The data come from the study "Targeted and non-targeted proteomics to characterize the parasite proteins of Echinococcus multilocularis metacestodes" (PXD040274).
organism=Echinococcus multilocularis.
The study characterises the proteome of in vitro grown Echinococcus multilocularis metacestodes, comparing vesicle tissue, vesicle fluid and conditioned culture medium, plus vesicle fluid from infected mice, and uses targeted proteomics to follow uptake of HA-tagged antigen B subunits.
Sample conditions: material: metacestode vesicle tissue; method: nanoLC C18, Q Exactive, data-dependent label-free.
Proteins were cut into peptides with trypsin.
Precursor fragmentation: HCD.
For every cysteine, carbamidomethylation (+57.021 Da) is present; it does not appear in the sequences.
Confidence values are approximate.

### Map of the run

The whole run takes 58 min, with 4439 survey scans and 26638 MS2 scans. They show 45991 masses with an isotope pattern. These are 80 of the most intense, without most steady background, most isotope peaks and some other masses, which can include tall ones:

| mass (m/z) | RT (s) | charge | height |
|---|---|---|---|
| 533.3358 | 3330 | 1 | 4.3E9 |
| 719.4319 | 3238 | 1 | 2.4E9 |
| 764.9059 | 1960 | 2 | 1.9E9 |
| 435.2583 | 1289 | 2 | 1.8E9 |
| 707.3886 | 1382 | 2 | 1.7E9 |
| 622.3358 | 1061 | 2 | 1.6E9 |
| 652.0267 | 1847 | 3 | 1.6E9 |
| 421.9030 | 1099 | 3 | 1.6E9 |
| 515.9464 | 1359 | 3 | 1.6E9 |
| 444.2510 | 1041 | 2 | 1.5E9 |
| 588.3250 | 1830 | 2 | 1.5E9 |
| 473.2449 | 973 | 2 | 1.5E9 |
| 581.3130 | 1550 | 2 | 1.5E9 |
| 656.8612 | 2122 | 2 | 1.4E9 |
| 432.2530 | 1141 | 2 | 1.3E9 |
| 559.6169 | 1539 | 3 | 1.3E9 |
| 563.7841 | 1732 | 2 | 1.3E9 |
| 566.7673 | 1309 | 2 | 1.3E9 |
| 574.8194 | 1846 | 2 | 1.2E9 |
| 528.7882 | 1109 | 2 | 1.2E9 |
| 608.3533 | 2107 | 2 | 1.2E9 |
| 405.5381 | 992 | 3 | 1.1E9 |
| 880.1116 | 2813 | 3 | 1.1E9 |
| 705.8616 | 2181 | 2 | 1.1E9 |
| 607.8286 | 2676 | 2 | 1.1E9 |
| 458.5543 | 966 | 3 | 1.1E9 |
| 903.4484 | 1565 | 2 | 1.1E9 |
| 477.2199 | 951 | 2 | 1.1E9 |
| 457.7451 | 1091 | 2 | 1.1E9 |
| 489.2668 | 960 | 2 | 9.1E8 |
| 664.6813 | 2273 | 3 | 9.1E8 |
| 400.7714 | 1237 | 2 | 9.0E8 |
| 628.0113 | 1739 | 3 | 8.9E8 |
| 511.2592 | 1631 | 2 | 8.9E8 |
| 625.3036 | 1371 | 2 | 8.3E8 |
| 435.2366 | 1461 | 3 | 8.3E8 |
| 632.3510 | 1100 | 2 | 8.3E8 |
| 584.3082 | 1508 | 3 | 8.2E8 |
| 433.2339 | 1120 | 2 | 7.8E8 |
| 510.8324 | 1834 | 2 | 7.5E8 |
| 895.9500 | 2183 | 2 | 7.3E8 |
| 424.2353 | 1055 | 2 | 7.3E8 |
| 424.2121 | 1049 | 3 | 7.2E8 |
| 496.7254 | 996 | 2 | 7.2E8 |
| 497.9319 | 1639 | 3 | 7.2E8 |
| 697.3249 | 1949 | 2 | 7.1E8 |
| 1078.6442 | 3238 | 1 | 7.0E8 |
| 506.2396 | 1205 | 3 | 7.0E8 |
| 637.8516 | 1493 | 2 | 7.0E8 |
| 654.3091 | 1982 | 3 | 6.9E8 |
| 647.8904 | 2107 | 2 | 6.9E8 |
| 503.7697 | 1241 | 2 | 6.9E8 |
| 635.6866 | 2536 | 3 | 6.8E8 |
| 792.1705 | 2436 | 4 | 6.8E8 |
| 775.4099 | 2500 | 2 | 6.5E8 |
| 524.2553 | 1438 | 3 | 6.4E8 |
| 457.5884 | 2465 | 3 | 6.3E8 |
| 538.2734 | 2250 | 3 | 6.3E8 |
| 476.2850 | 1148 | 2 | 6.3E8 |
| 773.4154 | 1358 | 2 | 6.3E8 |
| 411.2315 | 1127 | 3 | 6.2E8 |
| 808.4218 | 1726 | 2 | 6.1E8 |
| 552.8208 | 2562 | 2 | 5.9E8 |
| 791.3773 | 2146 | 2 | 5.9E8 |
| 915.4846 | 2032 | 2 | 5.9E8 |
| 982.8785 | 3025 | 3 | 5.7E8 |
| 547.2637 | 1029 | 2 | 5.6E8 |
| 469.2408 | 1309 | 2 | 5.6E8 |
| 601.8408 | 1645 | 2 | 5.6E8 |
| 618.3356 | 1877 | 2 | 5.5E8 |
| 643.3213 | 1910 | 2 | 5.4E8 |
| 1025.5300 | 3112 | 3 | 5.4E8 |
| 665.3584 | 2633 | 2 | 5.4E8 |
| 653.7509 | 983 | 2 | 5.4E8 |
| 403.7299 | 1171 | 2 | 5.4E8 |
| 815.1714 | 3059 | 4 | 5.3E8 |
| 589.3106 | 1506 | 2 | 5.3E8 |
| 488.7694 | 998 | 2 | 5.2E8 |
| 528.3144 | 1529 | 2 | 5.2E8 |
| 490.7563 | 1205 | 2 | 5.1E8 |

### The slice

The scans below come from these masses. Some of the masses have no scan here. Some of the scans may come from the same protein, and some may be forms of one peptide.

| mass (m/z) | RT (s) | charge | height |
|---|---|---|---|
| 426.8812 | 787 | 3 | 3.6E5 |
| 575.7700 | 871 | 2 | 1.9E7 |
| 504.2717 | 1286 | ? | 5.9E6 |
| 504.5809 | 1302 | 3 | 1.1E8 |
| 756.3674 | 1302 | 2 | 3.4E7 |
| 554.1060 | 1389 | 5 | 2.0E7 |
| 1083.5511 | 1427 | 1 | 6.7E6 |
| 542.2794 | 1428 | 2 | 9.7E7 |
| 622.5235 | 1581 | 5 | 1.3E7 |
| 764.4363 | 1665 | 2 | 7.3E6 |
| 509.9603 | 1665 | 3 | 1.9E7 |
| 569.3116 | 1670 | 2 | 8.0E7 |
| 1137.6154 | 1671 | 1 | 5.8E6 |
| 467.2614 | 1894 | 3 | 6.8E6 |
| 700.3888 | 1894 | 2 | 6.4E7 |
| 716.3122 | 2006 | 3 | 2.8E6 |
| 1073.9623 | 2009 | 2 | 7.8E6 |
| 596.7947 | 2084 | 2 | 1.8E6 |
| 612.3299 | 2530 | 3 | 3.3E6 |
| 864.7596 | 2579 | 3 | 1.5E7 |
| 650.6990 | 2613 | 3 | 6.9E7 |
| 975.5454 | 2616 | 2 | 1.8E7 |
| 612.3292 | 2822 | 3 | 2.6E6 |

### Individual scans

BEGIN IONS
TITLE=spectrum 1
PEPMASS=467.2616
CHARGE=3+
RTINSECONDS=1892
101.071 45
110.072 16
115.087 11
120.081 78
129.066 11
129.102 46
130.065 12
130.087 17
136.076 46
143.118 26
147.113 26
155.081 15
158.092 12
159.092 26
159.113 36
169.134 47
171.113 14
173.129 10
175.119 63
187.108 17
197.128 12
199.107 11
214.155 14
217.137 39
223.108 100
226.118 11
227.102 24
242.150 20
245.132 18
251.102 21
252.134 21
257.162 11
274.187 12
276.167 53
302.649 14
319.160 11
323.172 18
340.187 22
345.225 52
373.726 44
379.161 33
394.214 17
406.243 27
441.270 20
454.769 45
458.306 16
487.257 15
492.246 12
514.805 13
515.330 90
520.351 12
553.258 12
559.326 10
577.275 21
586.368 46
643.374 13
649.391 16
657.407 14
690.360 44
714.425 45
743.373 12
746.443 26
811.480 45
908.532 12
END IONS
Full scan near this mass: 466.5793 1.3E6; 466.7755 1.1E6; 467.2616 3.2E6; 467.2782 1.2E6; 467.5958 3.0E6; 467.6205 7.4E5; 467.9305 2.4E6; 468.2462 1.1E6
Interpreted peaks: 101.071 is Imm-Q | 129.066 is int(GA) | 136.076 is Imm-Y | 143.118 is int(GL-CO) | 155.081 is int(PG) | 158.092 is y1-NH3 | 171.113 is int(GL) | 175.119 is y1 | 214.155 is int(QL-CO) | 223.108 is a2 | 226.118 is int(PGA) | 242.150 is int(QL) | 251.102 is b2 | 252.134 is int(PPG) | 257.162 is y2-NH3 | 274.187 is y2 | 323.172 is int(PPGA) | 345.225 is y3 | 379.161 is b3 | 406.243 is y9^2 | 454.769 is y10^2 | 458.306 is y4 | 492.246 is b4 | 515.330 is y5 | 586.368 is y6 | 657.407 is y7 | 714.425 is y8 | 743.373 is b7 | 811.480 is y9 | 908.532 is y10
Best candidate: SYQLPPGAAGLAVR (prob. 0.99)

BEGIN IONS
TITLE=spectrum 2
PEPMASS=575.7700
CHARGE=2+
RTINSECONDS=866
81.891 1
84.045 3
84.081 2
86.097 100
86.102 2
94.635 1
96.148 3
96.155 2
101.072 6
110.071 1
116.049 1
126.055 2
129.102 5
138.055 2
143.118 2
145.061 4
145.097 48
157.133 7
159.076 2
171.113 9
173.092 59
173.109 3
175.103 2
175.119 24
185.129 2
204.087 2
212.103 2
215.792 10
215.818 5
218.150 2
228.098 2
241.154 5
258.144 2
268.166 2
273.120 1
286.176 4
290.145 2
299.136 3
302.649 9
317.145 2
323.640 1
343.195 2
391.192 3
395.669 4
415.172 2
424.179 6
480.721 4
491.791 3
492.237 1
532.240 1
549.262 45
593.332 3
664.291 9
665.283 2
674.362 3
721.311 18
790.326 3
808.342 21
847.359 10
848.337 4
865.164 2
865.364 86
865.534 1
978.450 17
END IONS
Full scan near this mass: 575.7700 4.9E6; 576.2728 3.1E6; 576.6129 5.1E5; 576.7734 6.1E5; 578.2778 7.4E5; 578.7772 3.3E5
Interpreted peaks: 86.097 is Imm-L/I | 143.118 is int(IG-CO) | 145.061 is int(GS) | 145.097 is a2 | 157.133 is int(AI-CO) | 159.076 is int(GT) | 171.113 is int(IG) | 173.092 is b2 | 175.119 is y1 | 185.129 is int(AI) | 258.144 is int(IGS) | 268.166 is b3-H2O | 273.120 is y2-NH3 | 286.176 is b3 | 290.145 is y2 | 323.640 is y6-H2O^2 | 343.195 is b4 | 391.192 is y3 | 395.669 is y8-H2O^2 | 424.179 is y9-H2O^2 | 480.721 is y10-H2O^2 | 492.237 is y4 | 532.240 is y5-NH3 | 549.262 is y5 | 664.291 is y6 | 721.311 is y7 | 790.326 is y8-H2O | 808.342 is y8 | 847.359 is y9-H2O | 848.337 is y9-NH3 | 865.364 is y9 | 978.450 is y10
Best candidate: TAIGSGDGTTDR (prob. 0.99)

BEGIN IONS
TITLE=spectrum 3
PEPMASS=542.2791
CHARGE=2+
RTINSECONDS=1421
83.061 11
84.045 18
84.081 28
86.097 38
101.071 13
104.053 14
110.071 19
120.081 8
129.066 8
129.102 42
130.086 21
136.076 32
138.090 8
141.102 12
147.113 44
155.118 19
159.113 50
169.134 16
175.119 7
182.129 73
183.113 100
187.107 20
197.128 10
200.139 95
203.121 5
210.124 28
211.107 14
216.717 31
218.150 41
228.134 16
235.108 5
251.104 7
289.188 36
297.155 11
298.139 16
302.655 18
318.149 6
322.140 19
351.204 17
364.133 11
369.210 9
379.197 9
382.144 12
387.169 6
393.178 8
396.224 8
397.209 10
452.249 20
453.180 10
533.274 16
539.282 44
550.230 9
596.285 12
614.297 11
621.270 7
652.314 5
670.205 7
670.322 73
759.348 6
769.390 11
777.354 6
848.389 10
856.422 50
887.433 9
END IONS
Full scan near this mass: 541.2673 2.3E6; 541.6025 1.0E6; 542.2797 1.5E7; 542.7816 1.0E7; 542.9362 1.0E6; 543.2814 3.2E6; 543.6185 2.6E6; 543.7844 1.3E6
Interpreted peaks: 84.045 is Imm-Q-NH3 | 84.081 is Imm-K-NH3 | 101.071 is a1 | 104.053 is Imm-M | 129.102 is y1-H2O | 130.086 is y1-NH3 | 136.076 is Imm-Y | 147.113 is y1 | 159.113 is int(VS-CO) | 187.107 is int(VS) | 200.139 is a2 | 210.124 is b2-H2O | 211.107 is b2-NH3 | 218.150 is y2 | 228.134 is b2 | 235.108 is int(YA) | 251.104 is int(SY) | 289.188 is y3 | 297.155 is b3-H2O | 298.139 is b3-NH3 | 318.149 is int(SVM) | 322.140 is int(SYA) | 364.133 is int(MSY-H2O) | 382.144 is int(MSY) | 393.178 is int(SYAA) | 396.224 is b4-H2O | 397.209 is b4-NH3 | 452.249 is y4 | 453.180 is int(MSYA) | 533.274 is precursor-H2O^2 | 539.282 is y5 | 614.297 is b6-H2O | 652.314 is y6-H2O | 670.322 is y6 | 769.390 is y7 | 777.354 is b7-H2O | 848.389 is b8-H2O | 856.422 is y8
Best candidate: QVSVMSYAAK (prob. 0.99)

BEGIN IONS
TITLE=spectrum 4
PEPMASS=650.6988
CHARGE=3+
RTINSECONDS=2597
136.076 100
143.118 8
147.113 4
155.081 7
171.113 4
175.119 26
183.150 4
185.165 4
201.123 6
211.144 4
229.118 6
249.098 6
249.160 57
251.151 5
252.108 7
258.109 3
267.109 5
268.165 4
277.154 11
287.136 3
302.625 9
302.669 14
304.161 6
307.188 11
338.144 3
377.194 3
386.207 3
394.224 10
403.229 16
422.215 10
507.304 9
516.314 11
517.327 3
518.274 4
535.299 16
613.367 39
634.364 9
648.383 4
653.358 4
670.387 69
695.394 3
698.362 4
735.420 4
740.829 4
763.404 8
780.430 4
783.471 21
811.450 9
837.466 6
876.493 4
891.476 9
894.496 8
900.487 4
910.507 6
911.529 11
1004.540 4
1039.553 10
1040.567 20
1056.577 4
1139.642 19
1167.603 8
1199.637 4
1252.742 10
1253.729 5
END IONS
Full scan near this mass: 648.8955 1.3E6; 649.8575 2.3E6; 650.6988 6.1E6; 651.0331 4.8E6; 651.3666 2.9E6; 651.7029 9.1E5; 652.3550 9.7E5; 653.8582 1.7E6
Interpreted peaks: 136.076 is Imm-Y | 143.118 is int(LG-CO) | 155.081 is int(GP) | 171.113 is int(LG) | 175.119 is y1 | 183.150 is int(PL-CO) | 201.123 is int(VE-CO) | 211.144 is int(PL) | 229.118 is int(VE) | 249.160 is a2 | 251.151 is int(HL) | 252.108 is int(NH) | 258.109 is int(EQ) | 268.165 is int(LGP) | 277.154 is b2 | 287.136 is y2-NH3 | 304.161 is y2 | 307.188 is y5^2 | 386.207 is y3-NH3 | 403.229 is y3 | 422.215 is int(GLNH) | 516.314 is y4 | 613.367 is y5 | 653.358 is y6-NH3 | 670.387 is y6 | 695.394 is y12^2 | 698.362 is b6 | 783.471 is y7 | 811.450 is b7 | 837.466 is y15^2 | 894.496 is y8-NH3 | 910.507 is b8 | 911.529 is y8 | 1039.553 is b9 | 1040.567 is y9 | 1139.642 is y10 | 1167.603 is b10
Best candidate: YLGLNHLVEQLGPLVER (prob. 0.99)

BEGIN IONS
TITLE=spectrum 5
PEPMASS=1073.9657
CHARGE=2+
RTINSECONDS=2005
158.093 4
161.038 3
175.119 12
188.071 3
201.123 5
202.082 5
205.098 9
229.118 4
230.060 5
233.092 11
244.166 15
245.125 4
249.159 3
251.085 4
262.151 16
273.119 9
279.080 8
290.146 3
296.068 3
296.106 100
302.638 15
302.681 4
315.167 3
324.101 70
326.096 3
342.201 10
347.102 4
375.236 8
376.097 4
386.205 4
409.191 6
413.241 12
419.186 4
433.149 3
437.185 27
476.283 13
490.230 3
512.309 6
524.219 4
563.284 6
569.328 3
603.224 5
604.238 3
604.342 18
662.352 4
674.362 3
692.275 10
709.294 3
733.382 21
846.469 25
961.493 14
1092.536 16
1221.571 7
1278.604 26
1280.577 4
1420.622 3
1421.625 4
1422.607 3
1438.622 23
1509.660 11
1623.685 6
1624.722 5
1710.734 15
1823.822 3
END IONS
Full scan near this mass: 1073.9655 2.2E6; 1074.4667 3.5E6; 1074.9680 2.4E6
Interpreted peaks: 158.093 is y1-NH3 | 175.119 is y1 | 201.123 is int(IS) | 202.082 is int(SN) | 229.118 is int(DI) | 245.125 is y2-NH3 | 262.151 is y2 | 273.119 is int(SNA) | 296.106 is a2 | 315.167 is int(ISN) | 324.101 is b2 | 347.102 is int(CGE) | 375.236 is y3 | 386.205 is int(ISNA) | 409.191 is a3 | 433.149 is int(SNAC) | 437.185 is b3 | 476.283 is y4 | 524.219 is b4 | 604.342 is y5 | 692.275 is b6-NH3 | 709.294 is b6 | 733.382 is y6 | 846.469 is y7 | 961.493 is y8 | 1092.536 is y9 | 1221.571 is y10 | 1278.604 is y11 | 1420.622 is y12-H2O | 1421.625 is y12-H2O M+1 | 1438.622 is y12 | 1509.660 is y13 | 1710.734 is y15 | 1823.822 is y16
Best candidate: CYISNACGEMDIEQTISR (prob. 0.99)

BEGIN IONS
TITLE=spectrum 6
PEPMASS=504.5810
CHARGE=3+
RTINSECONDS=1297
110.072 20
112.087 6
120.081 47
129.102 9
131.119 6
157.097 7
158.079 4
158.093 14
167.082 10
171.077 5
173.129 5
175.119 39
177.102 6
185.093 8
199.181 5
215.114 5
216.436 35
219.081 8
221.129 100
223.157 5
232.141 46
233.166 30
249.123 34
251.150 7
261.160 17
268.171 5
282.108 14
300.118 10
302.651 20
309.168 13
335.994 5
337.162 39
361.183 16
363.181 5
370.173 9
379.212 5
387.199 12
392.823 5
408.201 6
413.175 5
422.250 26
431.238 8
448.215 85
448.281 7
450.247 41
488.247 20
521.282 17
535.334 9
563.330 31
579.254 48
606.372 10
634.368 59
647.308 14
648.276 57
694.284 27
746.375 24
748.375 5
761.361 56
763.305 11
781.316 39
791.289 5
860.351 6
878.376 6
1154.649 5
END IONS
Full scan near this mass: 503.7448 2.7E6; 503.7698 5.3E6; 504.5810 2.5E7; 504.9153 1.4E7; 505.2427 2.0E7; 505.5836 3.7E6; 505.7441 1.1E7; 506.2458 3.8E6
Interpreted peaks: 110.072 is Imm-H | 112.087 is Imm-R-NH3 | 157.097 is int(PS-CO) | 158.093 is y1-NH3 | 167.082 is int(PS-H2O) | 175.119 is y1 | 185.093 is int(PS) | 215.114 is y2-NH3 | 219.081 is int(MS) | 223.157 is int(HI-CO) | 232.141 is y2 | 251.150 is int(HI) | 282.108 is int(PSD-H2O) | 300.118 is int(PSD) | 309.168 is a4 | 337.162 is b4 | 361.183 is y3 | 379.212 is int(GAHI) | 422.250 is a5 | 448.215 is y4 | 450.247 is b5 | 535.334 is a6 | 563.330 is b6 | 579.254 is y5 | 606.372 is a7 | 634.368 is b7 | 694.284 is y6 | 763.305 is y7-H2O | 781.316 is y7 | 860.351 is y8-H2O | 878.376 is y8
Best candidate: AGAHIIAPSDMSEGR (prob. 0.99)
Probably mixed in: TFICTPDR (2+), giving 249.123 is b2 | 387.199 is y3 | 488.247 is y4 | 648.276 is y5 | 761.361 is y6

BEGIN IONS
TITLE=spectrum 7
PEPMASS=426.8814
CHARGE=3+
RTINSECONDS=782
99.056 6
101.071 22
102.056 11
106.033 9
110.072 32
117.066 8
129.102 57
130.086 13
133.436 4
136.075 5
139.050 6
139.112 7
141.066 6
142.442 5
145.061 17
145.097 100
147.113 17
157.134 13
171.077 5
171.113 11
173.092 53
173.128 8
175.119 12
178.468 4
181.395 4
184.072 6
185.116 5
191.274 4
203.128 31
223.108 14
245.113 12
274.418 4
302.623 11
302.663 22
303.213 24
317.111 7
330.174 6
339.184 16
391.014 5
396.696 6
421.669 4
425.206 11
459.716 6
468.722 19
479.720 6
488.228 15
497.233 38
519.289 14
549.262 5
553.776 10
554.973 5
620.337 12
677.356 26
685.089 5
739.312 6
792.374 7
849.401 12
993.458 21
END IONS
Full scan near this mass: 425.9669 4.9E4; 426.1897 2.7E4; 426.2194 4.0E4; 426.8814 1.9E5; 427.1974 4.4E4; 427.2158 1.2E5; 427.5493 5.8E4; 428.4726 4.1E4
Compared with scan 2, this peptide measures about 128.10 Da heavier. Recurring here: scan 2's b2. Shifted by that mass: that scan's y1 to 303.213 (y2 here), y3 to 519.289 (y4 here), y4 to 620.337 (y5 here), y5 to 677.356 (y6 here), y7 to 849.401 (y8 here).
Interpreted peaks: 117.066 is int(GS-CO) | 129.102 is y1-H2O | 130.086 is y1-NH3 | 145.061 is int(GS) | 145.097 is a2 | 147.113 is y1 | 171.113 is int(IG) | 173.092 is b2 | 303.213 is y2 | 317.111 is int(GSGD) | 330.174 is y6-H2O^2 | 339.184 is y6^2 | 396.696 is y7^2 | 425.206 is y8^2 | 459.716 is y9-H2O^2 | 468.722 is y9^2 | 488.228 is y10-H2O^2 | 497.233 is y10^2 | 519.289 is y4 | 553.776 is y11^2 | 620.337 is y5 | 677.356 is y6 | 849.401 is y8 | 993.458 is y10
Best candidate: TAIGSGDGTTDRK (prob. 0.99)

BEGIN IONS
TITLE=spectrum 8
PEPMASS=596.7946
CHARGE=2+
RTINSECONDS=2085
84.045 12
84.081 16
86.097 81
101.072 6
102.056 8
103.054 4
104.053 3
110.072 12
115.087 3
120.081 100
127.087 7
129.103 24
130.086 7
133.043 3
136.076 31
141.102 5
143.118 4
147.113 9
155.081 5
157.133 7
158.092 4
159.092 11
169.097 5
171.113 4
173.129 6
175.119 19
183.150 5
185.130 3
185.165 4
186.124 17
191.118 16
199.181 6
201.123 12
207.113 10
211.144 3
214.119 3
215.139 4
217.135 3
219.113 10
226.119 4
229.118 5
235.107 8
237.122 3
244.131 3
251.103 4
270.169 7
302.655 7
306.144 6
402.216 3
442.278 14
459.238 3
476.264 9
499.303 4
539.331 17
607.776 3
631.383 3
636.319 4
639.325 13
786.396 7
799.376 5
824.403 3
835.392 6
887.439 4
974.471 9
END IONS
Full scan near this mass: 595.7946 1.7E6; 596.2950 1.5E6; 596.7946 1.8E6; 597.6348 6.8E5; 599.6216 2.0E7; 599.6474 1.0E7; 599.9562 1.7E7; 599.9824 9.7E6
Interpreted peaks: 120.081 is Imm-F | 136.076 is Imm-Y | 158.092 is y1-NH3 | 175.119 is y1 | 191.118 is a2 | 219.113 is b2 | 306.144 is b3 | 402.216 is y3-NH3 | 459.238 is y4-NH3 | 476.264 is y4 | 639.325 is y5 | 786.396 is y6 | 887.439 is y7 | 974.471 is y8
Best candidate: FASTFYGPFR (prob. 0.99)

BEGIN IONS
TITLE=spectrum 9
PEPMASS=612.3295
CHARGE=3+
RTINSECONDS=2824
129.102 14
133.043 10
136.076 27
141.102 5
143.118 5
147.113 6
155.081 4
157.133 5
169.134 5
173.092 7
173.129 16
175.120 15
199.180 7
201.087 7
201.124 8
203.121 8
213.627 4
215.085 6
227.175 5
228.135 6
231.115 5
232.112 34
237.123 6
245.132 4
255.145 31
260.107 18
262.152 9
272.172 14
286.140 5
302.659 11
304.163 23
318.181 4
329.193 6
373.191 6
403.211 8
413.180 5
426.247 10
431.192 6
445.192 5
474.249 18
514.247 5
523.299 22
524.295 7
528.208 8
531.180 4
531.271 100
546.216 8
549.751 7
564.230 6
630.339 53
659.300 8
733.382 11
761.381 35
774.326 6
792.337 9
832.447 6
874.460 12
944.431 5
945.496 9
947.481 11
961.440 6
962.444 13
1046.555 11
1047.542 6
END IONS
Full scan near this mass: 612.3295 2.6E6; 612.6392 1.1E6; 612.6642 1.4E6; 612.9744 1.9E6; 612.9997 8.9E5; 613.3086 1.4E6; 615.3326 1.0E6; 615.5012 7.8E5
Interpreted peaks: 133.043 is a1 | 175.120 is y1 | 232.112 is a2 | 260.107 is b2 | 304.163 is y2 | 318.181 is int(LFG) | 373.191 is b3 | 474.249 is y8^2 | 733.382 is y6 | 947.481 is y8 | 1046.555 is y9
Best candidate: CVLLFGVVDVSVKDER (prob. 0.99)
Probably mixed in: EAFTDIDVALMVGAMPR (3+), giving 201.087 is b2 | 272.172 is y2 | 403.211 is y3 | 531.271 is y5 | 564.230 is b5 | 630.339 is y6 | 761.381 is y7 | 962.444 is b9

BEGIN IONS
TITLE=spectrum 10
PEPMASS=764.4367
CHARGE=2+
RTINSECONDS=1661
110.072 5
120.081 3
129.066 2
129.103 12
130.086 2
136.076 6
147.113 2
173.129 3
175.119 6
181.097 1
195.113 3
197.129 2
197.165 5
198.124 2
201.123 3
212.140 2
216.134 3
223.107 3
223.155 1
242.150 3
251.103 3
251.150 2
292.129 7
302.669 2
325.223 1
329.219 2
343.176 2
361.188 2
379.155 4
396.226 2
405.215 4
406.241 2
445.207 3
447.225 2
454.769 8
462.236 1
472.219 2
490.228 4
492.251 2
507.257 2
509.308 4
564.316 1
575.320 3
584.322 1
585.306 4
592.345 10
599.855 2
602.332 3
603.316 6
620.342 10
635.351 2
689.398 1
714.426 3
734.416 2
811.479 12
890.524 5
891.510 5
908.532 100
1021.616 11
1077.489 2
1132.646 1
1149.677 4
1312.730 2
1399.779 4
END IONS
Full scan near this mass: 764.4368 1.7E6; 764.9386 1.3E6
Compared with scan 1, this peptide measures about 128.10 Da heavier. Shared peaks include that scan's y1, y8, y9, y9^2, y10 and y10^2. Moved by the same mass: scan 1's b3 to 507.257 (b4 here), b4 to 620.342 (b5 here).
Interpreted peaks: 129.066 is int(GA) | 136.076 is Imm-Y | 175.119 is y1 | 195.113 is int(PP) | 198.124 is b2-H2O | 216.134 is b2 | 223.107 is int(SY-CO) | 242.150 is int(QL) | 251.103 is int(SY) | 292.129 is int(YQ) | 361.188 is b3-H2O | 405.215 is int(YQL) | 406.241 is y9^2 | 454.769 is y10^2 | 490.228 is b4-NH3 | 507.257 is b4 | 592.345 is a5 | 602.332 is b5-H2O | 603.316 is b5-NH3 | 620.342 is b5 | 714.426 is y8 | 811.479 is y9 | 891.510 is y10-NH3 | 908.532 is y10 | 1021.616 is y11 | 1132.646 is y12-NH3 | 1149.677 is y12 | 1312.730 is y13 | 1399.779 is y14
Best candidate: KSYQLPPGAAGLAVR (prob. 0.99)

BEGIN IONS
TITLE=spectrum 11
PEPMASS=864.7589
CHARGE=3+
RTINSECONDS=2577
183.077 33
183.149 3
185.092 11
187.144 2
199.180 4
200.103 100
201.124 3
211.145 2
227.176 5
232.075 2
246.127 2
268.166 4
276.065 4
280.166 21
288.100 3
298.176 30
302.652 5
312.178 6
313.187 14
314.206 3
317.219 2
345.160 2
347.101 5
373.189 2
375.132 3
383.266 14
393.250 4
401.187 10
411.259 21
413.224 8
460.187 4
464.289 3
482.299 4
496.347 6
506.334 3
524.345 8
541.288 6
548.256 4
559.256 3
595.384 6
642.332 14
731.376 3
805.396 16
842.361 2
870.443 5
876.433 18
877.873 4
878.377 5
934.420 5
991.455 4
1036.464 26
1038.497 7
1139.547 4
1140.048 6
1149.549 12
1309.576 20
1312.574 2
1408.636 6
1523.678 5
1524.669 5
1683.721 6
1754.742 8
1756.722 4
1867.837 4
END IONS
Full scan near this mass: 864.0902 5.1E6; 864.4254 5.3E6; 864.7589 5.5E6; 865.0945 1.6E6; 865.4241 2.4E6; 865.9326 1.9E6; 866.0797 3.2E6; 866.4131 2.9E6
Interpreted peaks: 183.077 is b2-NH3 | 183.149 is int(LP-CO) | 185.092 is int(PS) | 199.180 is int(LI-CO) | 200.103 is b2 | 201.124 is int(SL) | 211.145 is int(LP) | 227.176 is int(LI) | 232.075 is int(AC) | 276.065 is int(CD) | 280.166 is int(LPS-H2O) | 298.176 is int(LPS) | 312.178 is y2 | 313.187 is b3 | 314.206 is int(SLI) | 345.160 is int(LAC) | 347.101 is int(ACD) | 373.189 is int(VCL) | 375.132 is int(CDV) | 411.259 is int(LPSL) | 413.224 is y3 | 460.187 is int(LACD) | 524.345 is int(PSLIL) | 541.288 is y4 | 595.384 is int(PSLILA) | 642.332 is y5 | 805.396 is y6 | 842.361 is y13^2 | 876.433 is y7 | 877.873 is y14^2 | 878.377 is y14^2 M+1 | 934.420 is y15^2 | 1036.464 is y8 | 1038.497 is y17-H2O^2 | 1139.547 is y19^2 | 1140.048 is y19^2 M+1 | 1149.549 is y9 | 1309.576 is y10 | 1408.636 is y11 | 1523.678 is y12 | 1524.669 is y12 M+1 | 1683.721 is y13 | 1754.742 is y14 | 1867.837 is y15
Best candidate: AQLPSLILACDVCLCAYTQTHR isolated at M+2 (prob. 0.99)

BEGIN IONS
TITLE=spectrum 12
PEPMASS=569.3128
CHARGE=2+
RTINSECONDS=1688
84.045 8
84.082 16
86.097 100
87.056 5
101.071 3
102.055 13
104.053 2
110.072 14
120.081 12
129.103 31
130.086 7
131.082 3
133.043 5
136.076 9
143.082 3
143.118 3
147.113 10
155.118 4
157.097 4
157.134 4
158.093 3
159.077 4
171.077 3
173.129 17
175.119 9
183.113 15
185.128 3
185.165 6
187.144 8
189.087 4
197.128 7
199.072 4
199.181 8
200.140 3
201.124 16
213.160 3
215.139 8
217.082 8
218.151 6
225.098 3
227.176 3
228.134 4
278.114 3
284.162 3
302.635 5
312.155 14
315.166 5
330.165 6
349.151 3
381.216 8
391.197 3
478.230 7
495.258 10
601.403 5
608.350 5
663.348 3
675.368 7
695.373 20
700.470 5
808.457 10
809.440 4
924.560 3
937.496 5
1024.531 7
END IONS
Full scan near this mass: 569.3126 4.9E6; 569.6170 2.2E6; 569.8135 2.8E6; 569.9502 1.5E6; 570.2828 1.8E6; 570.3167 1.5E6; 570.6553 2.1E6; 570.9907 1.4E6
Interpreted peaks: 84.045 is Imm-E-H2O | 84.082 is Imm-K-NH3 | 86.097 is Imm-L/I | 87.056 is Imm-N | 102.055 is Imm-E | 129.103 is y1-H2O | 130.086 is y1-NH3 | 136.076 is Imm-Y | 147.113 is y1 | 173.129 is a2 | 183.113 is b2-H2O | 189.087 is int(SE-CO) | 199.072 is int(SE-H2O) | 200.140 is y2-H2O | 201.124 is b2 | 217.082 is int(SE) | 218.151 is y2 | 228.134 is int(LN) | 278.114 is int(NY) | 312.155 is b3-H2O | 315.166 is int(SLN) | 330.165 is b3 | 349.151 is int(NYA) | 381.216 is y3 | 391.197 is int(LNY) | 478.230 is y4-NH3 | 495.258 is y4 | 608.350 is y5 | 695.373 is y6 | 808.457 is y7 | 937.496 is y8 | 1024.531 is y9
Best candidate: LSEISLNYAK (prob. 0.99)

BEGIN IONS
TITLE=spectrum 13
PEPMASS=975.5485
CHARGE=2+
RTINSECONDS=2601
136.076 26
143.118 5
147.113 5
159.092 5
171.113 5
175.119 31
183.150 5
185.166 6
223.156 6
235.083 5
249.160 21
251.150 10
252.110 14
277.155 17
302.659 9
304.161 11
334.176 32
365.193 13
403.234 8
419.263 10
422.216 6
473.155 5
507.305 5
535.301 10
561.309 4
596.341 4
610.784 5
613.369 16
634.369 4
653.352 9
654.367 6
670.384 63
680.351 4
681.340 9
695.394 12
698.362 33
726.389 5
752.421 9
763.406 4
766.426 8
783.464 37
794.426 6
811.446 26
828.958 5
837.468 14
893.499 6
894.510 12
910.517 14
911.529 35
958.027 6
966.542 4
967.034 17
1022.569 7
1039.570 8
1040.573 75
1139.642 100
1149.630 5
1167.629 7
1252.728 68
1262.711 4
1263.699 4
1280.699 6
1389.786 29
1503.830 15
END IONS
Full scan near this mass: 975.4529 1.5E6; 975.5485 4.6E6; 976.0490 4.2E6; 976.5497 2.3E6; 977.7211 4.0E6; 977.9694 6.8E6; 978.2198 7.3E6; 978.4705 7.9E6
The same neutral mass as scan 4, in a different charge state and at about the same time. Recurring here: that scan's y5, y6, y7, y8, y9, y10, y12^2 and y15^2.
Interpreted peaks: 136.076 is Imm-Y | 143.118 is int(LG-CO) | 171.113 is int(LG) | 175.119 is y1 | 223.156 is int(HL-CO) | 249.160 is a2 | 251.150 is int(HL) | 252.110 is int(NH) | 277.155 is b2 | 304.161 is y2 | 334.176 is b3 | 365.193 is int(LNH) | 403.234 is y3 | 422.216 is int(GLNH) | 561.309 is b5 | 596.341 is y5-NH3 | 613.369 is y5 | 670.384 is y6 | 680.351 is b6-H2O | 681.340 is b6-NH3 | 695.394 is y12^2 | 698.362 is b6 | 752.421 is y13^2 | 783.464 is y7 | 794.426 is b7-NH3 | 811.446 is b7 | 828.958 is y15-NH3^2 | 837.468 is y15^2 | 893.499 is b8-NH3 | 894.510 is y8-NH3 | 910.517 is b8 | 911.529 is y8 | 966.542 is precursor-H2O^2 | 967.034 is precursor-NH3^2 | 1022.569 is y9-H2O | 1039.570 is b9 | 1040.573 is y9 | 1139.642 is y10 | 1167.629 is b10 | 1252.728 is y11 | 1280.699 is b11 | 1389.786 is y12 | 1503.830 is y13
Best candidate: YLGLNHLVEQLGPLVER (prob. 0.99)

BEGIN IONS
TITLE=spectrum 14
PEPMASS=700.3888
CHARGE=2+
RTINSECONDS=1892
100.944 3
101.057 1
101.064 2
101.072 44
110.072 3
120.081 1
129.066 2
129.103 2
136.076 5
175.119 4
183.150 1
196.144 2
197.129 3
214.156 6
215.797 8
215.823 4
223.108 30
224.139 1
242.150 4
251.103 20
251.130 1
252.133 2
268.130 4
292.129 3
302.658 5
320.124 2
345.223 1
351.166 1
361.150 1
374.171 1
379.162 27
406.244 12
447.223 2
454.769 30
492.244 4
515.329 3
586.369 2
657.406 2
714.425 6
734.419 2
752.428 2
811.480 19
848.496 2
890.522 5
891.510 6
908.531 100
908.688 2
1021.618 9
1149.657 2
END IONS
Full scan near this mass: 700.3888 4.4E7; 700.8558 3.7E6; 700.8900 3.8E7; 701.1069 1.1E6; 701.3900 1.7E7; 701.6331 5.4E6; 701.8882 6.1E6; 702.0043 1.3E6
The same neutral mass as scan 1, in a different charge state and at about the same time. The peaks in common include scan 1's y5, y6, y7, y8, y9, y9^2, y10 and y10^2.
Interpreted peaks: 101.072 is Imm-Q | 129.066 is int(GA) | 136.076 is Imm-Y | 175.119 is y1 | 214.156 is int(QL-CO) | 223.108 is a2 | 242.150 is int(QL) | 251.103 is b2 | 252.133 is int(PPG) | 292.129 is int(YQ) | 345.223 is y3 | 351.166 is a3 | 361.150 is b3-H2O | 379.162 is b3 | 406.244 is y9^2 | 454.769 is y10^2 | 492.244 is b4 | 515.329 is y5 | 586.369 is y6 | 657.406 is y7 | 714.425 is y8 | 811.480 is y9 | 891.510 is y10-NH3 | 908.531 is y10 | 1021.618 is y11
Best candidate: SYQLPPGAAGLAVR (prob. 0.99)

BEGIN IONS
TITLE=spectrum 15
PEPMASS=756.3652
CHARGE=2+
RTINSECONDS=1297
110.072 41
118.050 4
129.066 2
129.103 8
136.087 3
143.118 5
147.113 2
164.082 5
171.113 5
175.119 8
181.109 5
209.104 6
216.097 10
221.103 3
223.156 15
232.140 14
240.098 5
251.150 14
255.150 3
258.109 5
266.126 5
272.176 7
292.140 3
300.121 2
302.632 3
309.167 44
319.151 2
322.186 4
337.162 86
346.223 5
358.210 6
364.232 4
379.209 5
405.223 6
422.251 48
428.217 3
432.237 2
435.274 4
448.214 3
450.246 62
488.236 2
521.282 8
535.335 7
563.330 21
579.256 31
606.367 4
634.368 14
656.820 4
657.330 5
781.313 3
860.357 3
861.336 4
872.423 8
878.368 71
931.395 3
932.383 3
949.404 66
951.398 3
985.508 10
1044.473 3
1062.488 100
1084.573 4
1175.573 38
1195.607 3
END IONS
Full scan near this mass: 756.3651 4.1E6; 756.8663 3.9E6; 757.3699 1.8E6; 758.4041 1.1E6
Same neutral mass as scan 6, in a different charge state and at about the same time. Shared peaks include that scan's b6, b7, y1, y2, y4, y5, y7 and y8.
Interpreted peaks: 110.072 is Imm-H | 129.066 is b2 | 175.119 is y1 | 181.109 is int(AH-CO) | 209.104 is int(AH) | 223.156 is int(HI-CO) | 232.140 is y2 | 251.150 is int(HI) | 266.126 is int(GAH) | 300.121 is int(PSD) | 309.167 is a4 | 319.151 is b4-H2O | 322.186 is int(AHI) | 337.162 is b4 | 364.232 is int(HII) | 379.209 is int(GAHI) | 422.251 is a5 | 432.237 is b5-H2O | 435.274 is int(AHII) | 448.214 is y4 | 450.246 is b5 | 535.335 is a6 | 563.330 is b6 | 579.256 is y5 | 634.368 is b7 | 656.820 is y12^2 | 781.313 is y7 | 860.357 is y8-H2O | 861.336 is y8-NH3 | 878.368 is y8 | 931.395 is y9-H2O | 932.383 is y9-NH3 | 949.404 is y9 | 1044.473 is y10-H2O | 1062.488 is y10 | 1175.573 is y11
Best candidate: AGAHIIAPSDMSEGR (prob. 0.99)

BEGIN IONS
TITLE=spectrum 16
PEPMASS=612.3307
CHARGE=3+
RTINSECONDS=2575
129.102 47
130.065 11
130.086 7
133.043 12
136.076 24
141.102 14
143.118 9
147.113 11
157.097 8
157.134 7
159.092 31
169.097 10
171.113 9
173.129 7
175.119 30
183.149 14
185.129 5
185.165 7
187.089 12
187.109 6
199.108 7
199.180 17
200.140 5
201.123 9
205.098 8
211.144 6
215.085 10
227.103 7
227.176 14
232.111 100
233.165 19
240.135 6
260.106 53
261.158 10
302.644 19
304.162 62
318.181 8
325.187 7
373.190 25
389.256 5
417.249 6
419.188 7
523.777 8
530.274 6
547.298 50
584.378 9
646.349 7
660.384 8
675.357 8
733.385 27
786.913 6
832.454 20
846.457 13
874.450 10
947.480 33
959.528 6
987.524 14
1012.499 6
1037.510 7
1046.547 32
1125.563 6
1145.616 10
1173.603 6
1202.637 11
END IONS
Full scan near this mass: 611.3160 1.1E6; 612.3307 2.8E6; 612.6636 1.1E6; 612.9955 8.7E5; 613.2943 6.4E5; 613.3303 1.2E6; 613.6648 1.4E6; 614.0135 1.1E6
The same precursor as scan 9, but 4 min earlier. Shared peaks include scan 9's b2, b3, y1, y2, y6, y8 and y9.
Interpreted peaks: 129.102 is int(GV-CO) | 133.043 is a1 | 157.097 is int(GV) | 169.097 is int(VS-H2O) | 175.119 is y1 | 187.109 is int(VS) | 199.180 is int(LL-CO) | 205.098 is int(FG) | 227.176 is int(LL) | 232.111 is a2 | 233.165 is int(LF-CO) | 260.106 is b2 | 261.158 is int(LF) | 304.162 is y2 | 318.181 is int(LFG) | 373.190 is b3 | 417.249 is int(LFGV) | 419.188 is y3 | 523.777 is y9^2 | 646.349 is y5 | 675.357 is y12^2 | 733.385 is y6 | 832.454 is y7 | 947.480 is y8 | 1046.547 is y9 | 1145.616 is y10 | 1202.637 is y11
Best candidate: CVLLFGVVDVSVKDER (prob. 0.99)

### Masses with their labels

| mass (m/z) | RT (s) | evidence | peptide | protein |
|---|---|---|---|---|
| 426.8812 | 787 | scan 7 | TAIGSGDGTTDRK | Delta-aminolevulinic acid dehydratase (A0A068XYG4) |
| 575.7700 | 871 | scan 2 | TAIGSGDGTTDR | Delta-aminolevulinic acid dehydratase (A0A068XYG4) |
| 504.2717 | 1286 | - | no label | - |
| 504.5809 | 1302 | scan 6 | AGAHIIAPSDMSEGR | Delta-aminolevulinic acid dehydratase (A0A068XYG4) |
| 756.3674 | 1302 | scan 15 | AGAHIIAPSDMSEGR | Delta-aminolevulinic acid dehydratase (A0A068XYG4) |
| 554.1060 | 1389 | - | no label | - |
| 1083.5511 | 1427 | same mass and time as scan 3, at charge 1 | QVSVMSYAAK | Delta-aminolevulinic acid dehydratase (A0A068XYG4) |
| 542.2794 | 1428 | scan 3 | QVSVMSYAAK | Delta-aminolevulinic acid dehydratase (A0A068XYG4) |
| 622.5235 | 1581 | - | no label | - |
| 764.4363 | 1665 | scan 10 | KSYQLPPGAAGLAVR | Delta-aminolevulinic acid dehydratase (A0A068XYG4) |
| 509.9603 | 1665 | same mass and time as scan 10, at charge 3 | KSYQLPPGAAGLAVR | Delta-aminolevulinic acid dehydratase (A0A068XYG4) |
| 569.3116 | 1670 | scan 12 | LSEISLNYAK | Delta-aminolevulinic acid dehydratase (A0A068XYG4) |
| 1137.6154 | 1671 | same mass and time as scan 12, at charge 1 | LSEISLNYAK | Delta-aminolevulinic acid dehydratase (A0A068XYG4) |
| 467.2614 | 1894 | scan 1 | SYQLPPGAAGLAVR | Delta-aminolevulinic acid dehydratase (A0A068XYG4) |
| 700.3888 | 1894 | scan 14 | SYQLPPGAAGLAVR | Delta-aminolevulinic acid dehydratase (A0A068XYG4) |
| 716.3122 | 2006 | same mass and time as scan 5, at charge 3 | CYISNACGEMDIEQTISR | Delta-aminolevulinic acid dehydratase (A0A068XYG4) |
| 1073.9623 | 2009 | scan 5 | CYISNACGEMDIEQTISR | Delta-aminolevulinic acid dehydratase (A0A068XYG4) |
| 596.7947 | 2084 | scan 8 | FASTFYGPFR | Delta-aminolevulinic acid dehydratase (A0A068XYG4) |
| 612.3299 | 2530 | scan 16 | CVLLFGVVDVSVKDER | Delta-aminolevulinic acid dehydratase (A0A068XYG4) |
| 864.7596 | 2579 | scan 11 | AQLPSLILACDVCLCAYTQTHR isolated at M+2 | Delta-aminolevulinic acid dehydratase (A0A068XYG4) |
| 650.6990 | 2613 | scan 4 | YLGLNHLVEQLGPLVER | Delta-aminolevulinic acid dehydratase (A0A068XYG4) |
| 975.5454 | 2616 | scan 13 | YLGLNHLVEQLGPLVER | Delta-aminolevulinic acid dehydratase (A0A068XYG4) |
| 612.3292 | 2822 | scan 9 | CVLLFGVVDVSVKDER | Delta-aminolevulinic acid dehydratase (A0A068XYG4) |

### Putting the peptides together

- Scans 1, 2, 3, 4, 5, 6, 7, 8, 9, 10, 11, 12, 13, 14, 15 and 16: 12 peptides of Delta-aminolevulinic acid dehydratase (EmuJ_000471300, A0A068XYG4). These scans cover residues 86-102, 106-121, 141-205 and 221-267 of its 364 residues.